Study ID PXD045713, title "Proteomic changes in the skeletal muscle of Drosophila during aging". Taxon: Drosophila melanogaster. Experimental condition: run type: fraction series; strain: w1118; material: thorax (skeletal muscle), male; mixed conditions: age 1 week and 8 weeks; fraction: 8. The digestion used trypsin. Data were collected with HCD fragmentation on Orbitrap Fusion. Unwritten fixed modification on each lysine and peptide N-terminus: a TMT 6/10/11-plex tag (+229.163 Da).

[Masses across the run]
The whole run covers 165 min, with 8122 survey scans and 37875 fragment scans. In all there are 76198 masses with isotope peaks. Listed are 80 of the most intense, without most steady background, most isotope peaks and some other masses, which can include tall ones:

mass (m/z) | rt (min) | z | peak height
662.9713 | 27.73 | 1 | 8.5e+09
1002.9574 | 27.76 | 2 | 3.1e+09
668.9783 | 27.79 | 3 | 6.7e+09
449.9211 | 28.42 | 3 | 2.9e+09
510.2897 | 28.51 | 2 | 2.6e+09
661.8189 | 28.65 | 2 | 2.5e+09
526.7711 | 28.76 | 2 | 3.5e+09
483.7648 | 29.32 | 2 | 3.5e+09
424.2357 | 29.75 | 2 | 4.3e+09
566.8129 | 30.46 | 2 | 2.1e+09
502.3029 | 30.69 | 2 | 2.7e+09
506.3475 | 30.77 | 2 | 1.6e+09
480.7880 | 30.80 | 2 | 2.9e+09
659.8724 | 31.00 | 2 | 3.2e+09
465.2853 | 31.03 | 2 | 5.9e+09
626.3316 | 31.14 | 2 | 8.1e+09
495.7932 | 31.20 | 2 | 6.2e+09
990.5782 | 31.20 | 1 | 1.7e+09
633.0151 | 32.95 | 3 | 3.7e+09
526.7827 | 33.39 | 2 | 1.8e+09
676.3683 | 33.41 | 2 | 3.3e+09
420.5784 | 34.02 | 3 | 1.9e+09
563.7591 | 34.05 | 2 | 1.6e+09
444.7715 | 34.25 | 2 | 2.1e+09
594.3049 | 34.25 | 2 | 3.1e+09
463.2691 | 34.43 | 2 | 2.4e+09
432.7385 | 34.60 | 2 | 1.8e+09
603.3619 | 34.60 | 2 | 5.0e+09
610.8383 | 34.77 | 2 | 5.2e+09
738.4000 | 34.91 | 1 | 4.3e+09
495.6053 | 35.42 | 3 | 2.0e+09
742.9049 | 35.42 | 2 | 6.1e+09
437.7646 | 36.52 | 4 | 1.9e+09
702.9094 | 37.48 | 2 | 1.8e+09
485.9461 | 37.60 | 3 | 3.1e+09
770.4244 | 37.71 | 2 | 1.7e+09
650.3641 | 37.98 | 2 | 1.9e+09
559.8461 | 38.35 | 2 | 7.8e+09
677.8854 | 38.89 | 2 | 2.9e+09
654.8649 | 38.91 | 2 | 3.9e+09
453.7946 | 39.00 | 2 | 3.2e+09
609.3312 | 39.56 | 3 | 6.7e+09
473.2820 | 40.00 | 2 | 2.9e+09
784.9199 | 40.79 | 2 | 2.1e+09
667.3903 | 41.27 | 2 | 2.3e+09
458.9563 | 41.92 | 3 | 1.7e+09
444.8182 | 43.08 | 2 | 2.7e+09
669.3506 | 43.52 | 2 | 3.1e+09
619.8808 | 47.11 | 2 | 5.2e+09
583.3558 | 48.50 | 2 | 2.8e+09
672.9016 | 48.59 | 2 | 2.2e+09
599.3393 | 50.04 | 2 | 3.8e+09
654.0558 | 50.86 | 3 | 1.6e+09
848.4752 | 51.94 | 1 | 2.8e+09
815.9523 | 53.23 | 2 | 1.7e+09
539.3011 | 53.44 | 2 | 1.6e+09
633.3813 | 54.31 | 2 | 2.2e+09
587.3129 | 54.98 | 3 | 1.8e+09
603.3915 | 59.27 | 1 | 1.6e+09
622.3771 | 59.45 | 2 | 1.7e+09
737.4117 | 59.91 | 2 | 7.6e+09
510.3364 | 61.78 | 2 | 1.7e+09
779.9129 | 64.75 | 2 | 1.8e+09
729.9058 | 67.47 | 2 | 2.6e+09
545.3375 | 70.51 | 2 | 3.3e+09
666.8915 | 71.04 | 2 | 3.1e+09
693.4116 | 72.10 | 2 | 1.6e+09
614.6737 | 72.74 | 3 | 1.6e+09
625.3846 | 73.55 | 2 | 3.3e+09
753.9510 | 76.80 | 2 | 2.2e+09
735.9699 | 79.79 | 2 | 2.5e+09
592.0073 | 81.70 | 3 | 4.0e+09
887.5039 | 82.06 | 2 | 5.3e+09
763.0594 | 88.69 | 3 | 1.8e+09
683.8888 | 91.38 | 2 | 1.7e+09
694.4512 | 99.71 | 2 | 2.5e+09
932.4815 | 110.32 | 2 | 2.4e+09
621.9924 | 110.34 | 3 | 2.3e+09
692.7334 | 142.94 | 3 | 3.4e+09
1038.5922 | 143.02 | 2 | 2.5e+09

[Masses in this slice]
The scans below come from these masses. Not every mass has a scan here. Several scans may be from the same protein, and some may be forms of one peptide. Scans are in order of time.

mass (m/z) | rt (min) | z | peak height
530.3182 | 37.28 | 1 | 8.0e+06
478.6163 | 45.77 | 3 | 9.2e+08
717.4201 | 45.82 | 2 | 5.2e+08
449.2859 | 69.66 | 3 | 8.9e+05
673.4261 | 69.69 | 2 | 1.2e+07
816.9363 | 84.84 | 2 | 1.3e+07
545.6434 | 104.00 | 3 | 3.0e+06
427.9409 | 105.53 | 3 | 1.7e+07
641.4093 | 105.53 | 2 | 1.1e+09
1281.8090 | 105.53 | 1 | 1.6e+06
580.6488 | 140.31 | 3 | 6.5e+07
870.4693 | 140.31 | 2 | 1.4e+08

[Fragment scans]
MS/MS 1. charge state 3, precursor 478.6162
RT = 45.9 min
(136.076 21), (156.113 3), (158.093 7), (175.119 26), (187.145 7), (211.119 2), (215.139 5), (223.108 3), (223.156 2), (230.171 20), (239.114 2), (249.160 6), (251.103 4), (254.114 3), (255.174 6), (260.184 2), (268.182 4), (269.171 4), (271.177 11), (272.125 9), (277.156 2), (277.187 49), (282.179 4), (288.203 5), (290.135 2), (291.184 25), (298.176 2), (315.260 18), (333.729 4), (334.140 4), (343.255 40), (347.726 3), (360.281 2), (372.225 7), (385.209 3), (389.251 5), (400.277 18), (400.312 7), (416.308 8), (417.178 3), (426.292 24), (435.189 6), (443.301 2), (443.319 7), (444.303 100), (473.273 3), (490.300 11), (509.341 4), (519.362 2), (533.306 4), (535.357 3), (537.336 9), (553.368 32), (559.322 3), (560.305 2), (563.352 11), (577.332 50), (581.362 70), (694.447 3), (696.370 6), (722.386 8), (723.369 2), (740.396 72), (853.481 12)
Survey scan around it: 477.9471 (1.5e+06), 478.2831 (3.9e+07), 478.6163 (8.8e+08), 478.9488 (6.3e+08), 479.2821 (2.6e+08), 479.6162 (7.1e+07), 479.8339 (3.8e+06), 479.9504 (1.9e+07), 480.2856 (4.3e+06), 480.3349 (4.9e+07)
Match: ITHIYSTTLR
Certainty: near certain
Explained peaks: y1 = 175.119; y2 = 288.203; y3 = 389.251; y4 = 490.300; y5 = 577.332; y6 = 740.396; y7 = 853.481; b1 = 343.255; b2 = 444.303; b3 = 581.362; b3(2+) = 291.184; b4 = 694.447; b4(2+) = 347.726; y1-NH3 = 158.093; y2-NH3 = 271.177; y3-NH3 = 372.225; y4-NH3 = 473.273; y5-H2O = 559.322; y5-NH3 = 560.305; y6-H2O = 722.386; y6-NH3 = 723.369; b2-H2O = 426.292; b3-H2O = 563.352; b3-H2O(2+) = 282.179; a1 = 315.260; a2 = 416.308; a3 = 553.368; int. TL-CO = 187.145; int. TH-CO = 211.119; int. TL = 215.139; int. YS-CO = 223.108; int. TH = 239.114; int. IY-CO = 249.160; int. YS = 251.103; int. STT-H2O = 272.125; int. IY = 277.156; int. STT = 290.135; Y immonium = 136.076; intact tag = 230.171

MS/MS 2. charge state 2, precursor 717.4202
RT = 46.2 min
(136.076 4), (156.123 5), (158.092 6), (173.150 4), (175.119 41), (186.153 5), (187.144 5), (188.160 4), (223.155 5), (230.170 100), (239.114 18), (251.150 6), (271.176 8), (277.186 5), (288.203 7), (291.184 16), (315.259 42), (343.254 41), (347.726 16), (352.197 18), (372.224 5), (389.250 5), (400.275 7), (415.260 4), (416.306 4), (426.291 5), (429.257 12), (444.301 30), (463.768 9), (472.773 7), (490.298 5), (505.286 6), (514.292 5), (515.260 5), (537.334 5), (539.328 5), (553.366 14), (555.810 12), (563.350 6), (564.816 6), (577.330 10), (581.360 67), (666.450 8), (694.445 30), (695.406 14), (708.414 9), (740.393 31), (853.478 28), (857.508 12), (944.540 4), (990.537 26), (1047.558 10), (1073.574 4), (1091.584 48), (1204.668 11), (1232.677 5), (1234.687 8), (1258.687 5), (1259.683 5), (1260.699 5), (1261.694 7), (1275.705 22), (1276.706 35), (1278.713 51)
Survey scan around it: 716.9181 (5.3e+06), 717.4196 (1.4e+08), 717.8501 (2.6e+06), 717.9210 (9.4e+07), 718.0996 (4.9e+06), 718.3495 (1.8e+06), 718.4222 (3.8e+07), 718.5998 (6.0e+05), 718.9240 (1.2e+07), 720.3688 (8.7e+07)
Same neutral mass as scan 1, in a different charge state and at about the same time. Recurring here: that scan's b4, y1, y2, y3, y4, y5, y6 and y7.
Match: ITHIYSTTLR
Certainty: near certain
Explained peaks: y1 = 175.119; y2 = 288.203; y3 = 389.250; y4 = 490.298; y5 = 577.330; y6 = 740.393; y7 = 853.478; y8 = 990.537; y9 = 1091.584; b1 = 343.254; b2 = 444.301; b3 = 581.360; b4 = 694.445; b5 = 857.508; b5(2+) = 429.257; b6 = 944.540; b6(2+) = 472.773; y1-NH3 = 158.092; y2-NH3 = 271.176; y3-NH3 = 372.224; y9-H2O = 1073.574; b2-H2O = 426.291; b3-H2O = 563.350; b6-H2O(2+) = 463.768; b7-H2O(2+) = 514.292; b8-H2O(2+) = 564.816; a1 = 315.259; a2 = 416.306; a3 = 553.366; a4 = 666.450; prec-H2O(2+) = 708.414; int. HI-CO = 223.155; int. TH = 239.114; int. HI = 251.150; int. THI = 352.197; int. THIY = 515.260; Y immonium = 136.076; intact tag = 230.170

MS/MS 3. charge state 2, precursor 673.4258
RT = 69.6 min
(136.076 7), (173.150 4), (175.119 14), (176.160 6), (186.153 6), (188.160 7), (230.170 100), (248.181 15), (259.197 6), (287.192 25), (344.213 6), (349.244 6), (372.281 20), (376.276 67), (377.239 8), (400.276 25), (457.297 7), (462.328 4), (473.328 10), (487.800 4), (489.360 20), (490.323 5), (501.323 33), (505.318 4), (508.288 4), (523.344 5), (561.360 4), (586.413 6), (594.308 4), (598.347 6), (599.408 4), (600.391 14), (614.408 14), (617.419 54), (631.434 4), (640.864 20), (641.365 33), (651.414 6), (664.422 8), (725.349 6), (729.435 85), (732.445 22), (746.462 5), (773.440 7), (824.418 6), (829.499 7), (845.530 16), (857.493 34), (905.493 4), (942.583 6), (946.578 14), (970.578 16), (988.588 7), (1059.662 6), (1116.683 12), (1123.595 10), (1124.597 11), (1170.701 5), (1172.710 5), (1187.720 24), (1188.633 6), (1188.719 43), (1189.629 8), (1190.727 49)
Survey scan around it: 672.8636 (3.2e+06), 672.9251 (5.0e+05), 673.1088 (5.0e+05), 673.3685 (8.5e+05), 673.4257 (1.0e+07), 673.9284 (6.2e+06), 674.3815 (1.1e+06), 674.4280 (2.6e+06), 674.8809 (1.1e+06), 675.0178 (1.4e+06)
Match: GLTLDQIK
Certainty: near certain
Explained peaks: y1 = 376.276; y2 = 489.360; y3 = 617.419; y4 = 732.445; y5 = 845.530; y6 = 946.578; y7 = 1059.662; b1 = 287.192; b2 = 400.276; b3 = 501.323; b4 = 614.408; b5 = 729.435; b6 = 857.493; b7 = 970.578; y3-H2O = 599.408; y3-NH3 = 600.391; a1 = 259.197; a2 = 372.281; a3 = 473.328; a4 = 586.413; a6 = 829.499; a7 = 942.583; prec-H2O(2+) = 664.422; intact tag = 230.170

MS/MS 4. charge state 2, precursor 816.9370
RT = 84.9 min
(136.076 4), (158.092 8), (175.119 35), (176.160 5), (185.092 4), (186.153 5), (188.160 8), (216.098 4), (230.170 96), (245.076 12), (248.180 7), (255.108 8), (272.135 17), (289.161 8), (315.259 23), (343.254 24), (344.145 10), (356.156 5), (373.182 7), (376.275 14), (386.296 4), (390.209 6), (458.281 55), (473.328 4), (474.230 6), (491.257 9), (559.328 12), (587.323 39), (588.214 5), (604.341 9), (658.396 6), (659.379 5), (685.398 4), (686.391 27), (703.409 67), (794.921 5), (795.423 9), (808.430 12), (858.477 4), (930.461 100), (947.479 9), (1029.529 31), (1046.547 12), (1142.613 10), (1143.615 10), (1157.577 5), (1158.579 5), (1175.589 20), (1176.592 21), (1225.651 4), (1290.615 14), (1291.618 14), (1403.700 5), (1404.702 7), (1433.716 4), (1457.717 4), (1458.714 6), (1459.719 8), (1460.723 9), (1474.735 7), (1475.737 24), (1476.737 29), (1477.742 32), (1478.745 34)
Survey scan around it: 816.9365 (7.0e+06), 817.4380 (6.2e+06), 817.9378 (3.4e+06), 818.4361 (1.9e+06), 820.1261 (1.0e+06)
Match: LDEVEDVLTTNR
Certainty: near certain
Explained peaks: y1 = 175.119; y2 = 289.161; y3 = 390.209; y4 = 491.257; y5 = 604.341; y6 = 703.409; y8 = 947.479; y9 = 1046.547; y10 = 1175.589; y11 = 1290.615; b1 = 343.254; b2 = 458.281; b3 = 587.323; b4 = 686.391; b6 = 930.461; b7 = 1029.529; b8 = 1142.613; y1-NH3 = 158.092; y2-NH3 = 272.135; y3-NH3 = 373.182; y4-NH3 = 474.230; y6-H2O = 685.398; y10-H2O = 1157.577; b9-H2O = 1225.651; a1 = 315.259; a3 = 559.328; a4 = 658.396; int. TN = 216.098; int. DE = 245.076; int. DEV = 344.145; intact tag = 230.170; b8 iso1 = 1143.615; y10-H2O iso1 = 1158.579; y10 iso1 = 1176.592; y11 iso1 = 1291.618

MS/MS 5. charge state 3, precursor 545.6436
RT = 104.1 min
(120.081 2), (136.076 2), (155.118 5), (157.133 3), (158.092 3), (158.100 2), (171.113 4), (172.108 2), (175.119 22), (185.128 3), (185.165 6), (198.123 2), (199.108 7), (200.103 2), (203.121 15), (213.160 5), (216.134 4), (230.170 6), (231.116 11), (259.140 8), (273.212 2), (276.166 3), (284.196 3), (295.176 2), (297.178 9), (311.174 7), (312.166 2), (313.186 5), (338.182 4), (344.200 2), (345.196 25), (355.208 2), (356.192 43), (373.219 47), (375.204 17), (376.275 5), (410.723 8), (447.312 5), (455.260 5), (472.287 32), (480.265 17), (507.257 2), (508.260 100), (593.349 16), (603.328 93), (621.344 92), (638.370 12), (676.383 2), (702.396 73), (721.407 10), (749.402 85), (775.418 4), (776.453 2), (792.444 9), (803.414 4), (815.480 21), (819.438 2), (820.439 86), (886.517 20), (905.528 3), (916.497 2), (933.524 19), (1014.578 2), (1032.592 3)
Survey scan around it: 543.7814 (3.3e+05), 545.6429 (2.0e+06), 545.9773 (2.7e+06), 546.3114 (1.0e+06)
Match: DYIQALVMVPTR
Certainty: near certain
Explained peaks: y1 = 175.119; y2 = 276.166; y3 = 373.219; y4 = 472.287; y5 = 603.328; y6 = 702.396; y7 = 815.480; y8 = 886.517; y9 = 1014.578; b1 = 345.196; b2 = 508.260; b3 = 621.344; b4 = 749.402; b5 = 820.439; b6 = 933.524; b7 = 1032.592; y1-NH3 = 158.092; y2-NH3 = 259.140; y3-H2O = 355.208; y3-NH3 = 356.192; y4-NH3 = 455.260; b5-NH3 = 803.414; b6-NH3 = 916.497; a2 = 480.265; a3 = 593.349; a4 = 721.407; a5 = 792.444; a6 = 905.528; int. AL-CO = 157.133; int. PT-CO = 171.113; int. QA-CO = 172.108; int. AL = 185.128; int. LV-CO = 185.165; int. PT = 199.108; int. QA = 200.103; int. VM-CO = 203.121; int. LV = 213.160; int. VM = 231.116; int. ALV = 284.196; int. IQA = 313.186; int. LVM = 344.200; Y immonium = 136.076; intact tag = 230.170

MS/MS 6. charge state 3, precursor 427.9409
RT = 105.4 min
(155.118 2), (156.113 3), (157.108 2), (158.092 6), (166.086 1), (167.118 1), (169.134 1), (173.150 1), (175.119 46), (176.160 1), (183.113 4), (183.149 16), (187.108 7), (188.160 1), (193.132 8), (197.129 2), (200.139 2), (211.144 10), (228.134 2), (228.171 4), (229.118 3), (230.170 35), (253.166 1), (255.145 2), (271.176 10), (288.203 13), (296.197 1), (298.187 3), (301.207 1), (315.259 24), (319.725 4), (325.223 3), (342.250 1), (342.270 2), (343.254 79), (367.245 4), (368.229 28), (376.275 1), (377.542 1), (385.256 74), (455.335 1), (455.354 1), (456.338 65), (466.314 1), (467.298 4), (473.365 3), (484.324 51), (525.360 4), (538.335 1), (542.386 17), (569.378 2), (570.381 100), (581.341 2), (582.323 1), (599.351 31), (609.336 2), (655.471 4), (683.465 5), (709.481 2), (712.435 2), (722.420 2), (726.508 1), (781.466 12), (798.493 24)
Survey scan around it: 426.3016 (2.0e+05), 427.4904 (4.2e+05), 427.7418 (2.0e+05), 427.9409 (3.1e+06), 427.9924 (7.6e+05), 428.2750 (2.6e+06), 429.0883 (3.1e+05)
Match: LLNIDVPLR
Certainty: near certain
Explained peaks: y1 = 175.119; y2 = 288.203; y3 = 385.256; y3(2+) = 193.132; y4 = 484.324; y5 = 599.351; y6 = 712.435; b1 = 343.254; b2 = 456.338; b3 = 570.381; b4 = 683.465; b5 = 798.493; y1-H2O = 157.108; y1-NH3 = 158.092; y2-NH3 = 271.176; y3-H2O = 367.245; y3-NH3 = 368.229; y4-H2O = 466.314; y4-NH3 = 467.298; y5-H2O = 581.341; y5-NH3 = 582.323; b5-NH3 = 781.466; a1 = 315.259; a3 = 542.386; a4 = 655.471; int. VP-CO = 169.134; int. PL-CO = 183.149; int. VP = 197.129; int. LN-CO = 200.139; int. PL = 211.144; int. LN = 228.134; int. ID = 229.118; intact tag = 230.170

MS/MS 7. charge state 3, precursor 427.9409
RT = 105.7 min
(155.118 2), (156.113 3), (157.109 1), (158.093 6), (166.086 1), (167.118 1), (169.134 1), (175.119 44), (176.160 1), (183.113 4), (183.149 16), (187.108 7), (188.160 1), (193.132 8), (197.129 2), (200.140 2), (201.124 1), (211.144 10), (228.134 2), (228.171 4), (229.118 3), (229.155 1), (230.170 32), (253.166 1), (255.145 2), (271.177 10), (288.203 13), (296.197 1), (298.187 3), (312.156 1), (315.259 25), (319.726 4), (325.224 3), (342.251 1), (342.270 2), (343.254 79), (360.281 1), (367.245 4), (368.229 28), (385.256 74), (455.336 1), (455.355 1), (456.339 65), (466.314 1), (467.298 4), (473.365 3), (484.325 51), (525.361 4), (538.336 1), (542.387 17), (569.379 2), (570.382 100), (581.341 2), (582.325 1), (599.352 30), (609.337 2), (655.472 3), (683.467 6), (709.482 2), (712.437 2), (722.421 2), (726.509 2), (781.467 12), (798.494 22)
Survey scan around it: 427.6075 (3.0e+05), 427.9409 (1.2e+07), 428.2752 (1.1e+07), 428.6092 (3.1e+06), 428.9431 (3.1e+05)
Same precursor as scan 6 and at about the same time. Recurring here: that scan's b5, y1, y2, y3, y3(2+), y4, y5 and y6.
Match: LLNIDVPLR
Certainty: near certain
Explained peaks: y1 = 175.119; y2 = 288.203; y3 = 385.256; y3(2+) = 193.132; y4 = 484.325; y5 = 599.352; y6 = 712.437; b1 = 343.254; b2 = 456.339; b3 = 570.382; b4 = 683.467; b5 = 798.494; y1-H2O = 157.109; y1-NH3 = 158.093; y2-NH3 = 271.177; y3-H2O = 367.245; y3-NH3 = 368.229; y4-H2O = 466.314; y4-NH3 = 467.298; y5-H2O = 581.341; y5-NH3 = 582.325; b5-NH3 = 781.467; a1 = 315.259; a3 = 542.387; a4 = 655.472; int. VP-CO = 169.134; int. PL-CO = 183.149; int. VP = 197.129; int. LN-CO = 200.140; int. ID-CO = 201.124; int. PL = 211.144; int. LN = 228.134; int. ID = 229.118; int. DVP = 312.156; intact tag = 230.170

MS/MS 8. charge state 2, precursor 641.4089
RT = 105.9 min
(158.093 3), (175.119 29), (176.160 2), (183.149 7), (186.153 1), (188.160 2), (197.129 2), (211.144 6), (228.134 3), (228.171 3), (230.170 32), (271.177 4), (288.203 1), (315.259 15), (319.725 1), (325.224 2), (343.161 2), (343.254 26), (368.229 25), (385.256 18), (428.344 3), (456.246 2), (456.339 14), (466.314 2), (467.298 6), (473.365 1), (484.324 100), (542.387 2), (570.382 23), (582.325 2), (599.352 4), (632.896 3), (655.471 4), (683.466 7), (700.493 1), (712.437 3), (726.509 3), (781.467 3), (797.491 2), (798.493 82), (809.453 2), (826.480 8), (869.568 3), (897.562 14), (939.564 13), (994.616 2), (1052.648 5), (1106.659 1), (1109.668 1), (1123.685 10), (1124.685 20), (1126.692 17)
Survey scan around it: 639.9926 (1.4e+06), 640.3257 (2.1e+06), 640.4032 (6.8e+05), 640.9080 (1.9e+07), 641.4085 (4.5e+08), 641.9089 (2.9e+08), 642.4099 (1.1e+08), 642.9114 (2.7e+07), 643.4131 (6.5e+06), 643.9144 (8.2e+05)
Same neutral mass as scan 6, at another charge. The peaks in common include that scan's b4, b5, y1, y2, y3, y4, y5 and y6.
Match: LLNIDVPLR
Certainty: near certain
Explained peaks: y1 = 175.119; y2 = 288.203; y3 = 385.256; y4 = 484.324; y5 = 599.352; y6 = 712.437; y7 = 826.480; y8 = 939.564; b1 = 343.254; b2 = 456.339; b3 = 570.382; b4 = 683.466; b5 = 798.493; b6 = 897.562; b7 = 994.616; y1-NH3 = 158.093; y2-NH3 = 271.177; y3-NH3 = 368.229; y4-H2O = 466.314; y4-NH3 = 467.298; y5-NH3 = 582.325; y7-NH3 = 809.453; b5-NH3 = 781.467; a1 = 315.259; a2 = 428.344; a3 = 542.387; a4 = 655.471; a6 = 869.568; prec-NH3(2+) = 632.896; int. PL-CO = 183.149; int. VP = 197.129; int. PL = 211.144; int. LN = 228.134; int. NID = 343.161; int. LNID = 456.246; intact tag = 230.170

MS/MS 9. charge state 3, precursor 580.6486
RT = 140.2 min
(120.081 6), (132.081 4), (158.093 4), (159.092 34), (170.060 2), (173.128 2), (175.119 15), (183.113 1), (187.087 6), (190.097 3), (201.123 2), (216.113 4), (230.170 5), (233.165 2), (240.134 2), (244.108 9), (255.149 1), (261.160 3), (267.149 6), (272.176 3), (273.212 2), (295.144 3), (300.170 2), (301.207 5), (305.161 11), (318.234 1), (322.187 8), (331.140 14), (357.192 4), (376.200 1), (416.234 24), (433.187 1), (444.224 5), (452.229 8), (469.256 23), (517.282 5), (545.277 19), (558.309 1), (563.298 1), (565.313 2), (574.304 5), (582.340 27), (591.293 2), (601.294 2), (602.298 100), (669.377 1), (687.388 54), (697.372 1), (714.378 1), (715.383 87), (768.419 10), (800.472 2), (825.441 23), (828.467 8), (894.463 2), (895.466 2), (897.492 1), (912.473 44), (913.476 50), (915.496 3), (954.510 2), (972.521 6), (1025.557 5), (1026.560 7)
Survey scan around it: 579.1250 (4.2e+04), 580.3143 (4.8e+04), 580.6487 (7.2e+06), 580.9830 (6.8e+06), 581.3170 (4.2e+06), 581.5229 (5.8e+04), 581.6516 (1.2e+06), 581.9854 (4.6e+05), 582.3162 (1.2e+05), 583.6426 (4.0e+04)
Match: ADEGLISGWLFFR
Certainty: near certain
Explained peaks: y1 = 175.119; y2 = 322.187; y3 = 469.256; y4 = 582.340; y5 = 768.419; y6 = 825.441; y7 = 912.473; y8 = 1025.557; b1 = 301.207; b2 = 416.234; b3 = 545.277; b4 = 602.298; b5 = 715.383; b6 = 828.467; b7 = 915.496; b8 = 972.521; y1-NH3 = 158.093; y2-NH3 = 305.161; y3-NH3 = 452.229; y4-NH3 = 565.313; y5-NH3(2+) = 376.200; y7-H2O = 894.463; b5-H2O = 697.372; b7-H2O = 897.492; b8-H2O = 954.510; a1 = 273.212; a3 = 517.282; a4 = 574.304; a5 = 687.388; a6 = 800.472; int. IS-CO = 173.128; int. IS-H2O = 183.113; int. IS = 201.123; int. GW-CO = 216.113; int. LF-CO = 233.165; int. GW = 244.108; int. LF = 261.160; int. FF-CO = 267.149; int. WL-CO = 272.176; int. FF = 295.144; int. WL = 300.170; int. SGW = 331.140; int. GWL = 357.192; int. ISGW = 444.224; F immonium = 120.081; W immonium = 159.092; intact tag = 230.170; y7-H2O iso1 = 895.466; y7 iso1 = 913.476

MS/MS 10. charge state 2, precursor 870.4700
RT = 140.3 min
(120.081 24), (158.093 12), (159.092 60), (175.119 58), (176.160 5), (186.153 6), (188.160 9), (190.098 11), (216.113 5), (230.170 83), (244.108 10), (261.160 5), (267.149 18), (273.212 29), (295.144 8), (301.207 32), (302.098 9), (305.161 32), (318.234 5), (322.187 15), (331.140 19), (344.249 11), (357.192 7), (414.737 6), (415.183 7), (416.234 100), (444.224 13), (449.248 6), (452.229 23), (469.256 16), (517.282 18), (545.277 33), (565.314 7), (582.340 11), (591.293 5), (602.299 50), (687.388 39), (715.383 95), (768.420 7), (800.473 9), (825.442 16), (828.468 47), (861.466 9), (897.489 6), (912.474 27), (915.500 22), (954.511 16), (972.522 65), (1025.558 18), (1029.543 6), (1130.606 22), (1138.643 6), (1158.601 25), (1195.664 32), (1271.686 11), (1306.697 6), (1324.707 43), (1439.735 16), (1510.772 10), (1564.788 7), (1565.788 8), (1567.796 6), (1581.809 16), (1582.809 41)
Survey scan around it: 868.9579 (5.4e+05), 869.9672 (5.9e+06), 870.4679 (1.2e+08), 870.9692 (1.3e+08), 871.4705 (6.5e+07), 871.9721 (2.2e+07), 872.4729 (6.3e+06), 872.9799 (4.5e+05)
Same neutral mass as scan 9, at another charge and at about the same time. Shared peaks include scan 9's y1, y2, y3, y4, y5, y6, y7 and y8.
Match: ADEGLISGWLFFR
Certainty: near certain
Explained peaks: y1 = 175.119; y2 = 322.187; y3 = 469.256; y4 = 582.340; y5 = 768.420; y6 = 825.442; y7 = 912.474; y8 = 1025.558; y9 = 1138.643; y10 = 1195.664; y11 = 1324.707; y12 = 1439.735; b1 = 301.207; b2 = 416.234; b3 = 545.277; b4 = 602.299; b5 = 715.383; b6 = 828.468; b7 = 915.500; b8 = 972.522; b9 = 1158.601; b10 = 1271.686; y1-NH3 = 158.093; y2-NH3 = 305.161; y3-NH3 = 452.229; y4-NH3 = 565.314; y11-H2O = 1306.697; b7-H2O = 897.489; b8-H2O = 954.511; a1 = 273.212; a3 = 517.282; a5 = 687.388; a6 = 800.473; a9 = 1130.606; prec-H2O(2+) = 861.466; int. GW-CO = 216.113; int. GW = 244.108; int. LF = 261.160; int. FF-CO = 267.149; int. FF = 295.144; int. DEG = 302.098; int. SGW = 331.140; int. GWL = 357.192; int. DEGL = 415.183; int. ISGW = 444.224; F immonium = 120.081; W immonium = 159.092; intact tag = 230.170

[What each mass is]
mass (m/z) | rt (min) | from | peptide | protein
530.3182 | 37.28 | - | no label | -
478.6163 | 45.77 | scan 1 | ITHIYSTTLR | SERCA
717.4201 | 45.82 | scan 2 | ITHIYSTTLR | SERCA
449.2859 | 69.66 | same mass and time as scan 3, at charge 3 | GLTLDQIK | SERCA
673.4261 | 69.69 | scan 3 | GLTLDQIK | SERCA
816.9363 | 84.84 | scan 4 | LDEVEDVLTTNR | ND-49
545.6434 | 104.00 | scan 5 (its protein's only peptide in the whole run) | DYIQALVMVPTR | me31B (rests on one peptide)
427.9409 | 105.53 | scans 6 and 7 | LLNIDVPLR | ND-49
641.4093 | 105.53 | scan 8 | LLNIDVPLR | ND-49
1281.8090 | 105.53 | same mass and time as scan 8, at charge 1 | LLNIDVPLR | ND-49
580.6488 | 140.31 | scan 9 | ADEGLISGWLFFR | SERCA
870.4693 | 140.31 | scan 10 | ADEGLISGWLFFR | SERCA

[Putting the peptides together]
- Scans 1, 2, 3, 9 and 10: 3 peptides of Calcium-transporting ATPase sarcoplasmic/endoplasmic reticulum type (SERCA, P22700). These scans cover residues 23-30, 165-174 and 824-836 of its 1020 residues.
- Scans 4, 6, 7 and 8: 2 peptides of Complex I-49kD (ND-49, Q9V4E0). These scans cover residues 163-171 and 260-271 of its 468 residues.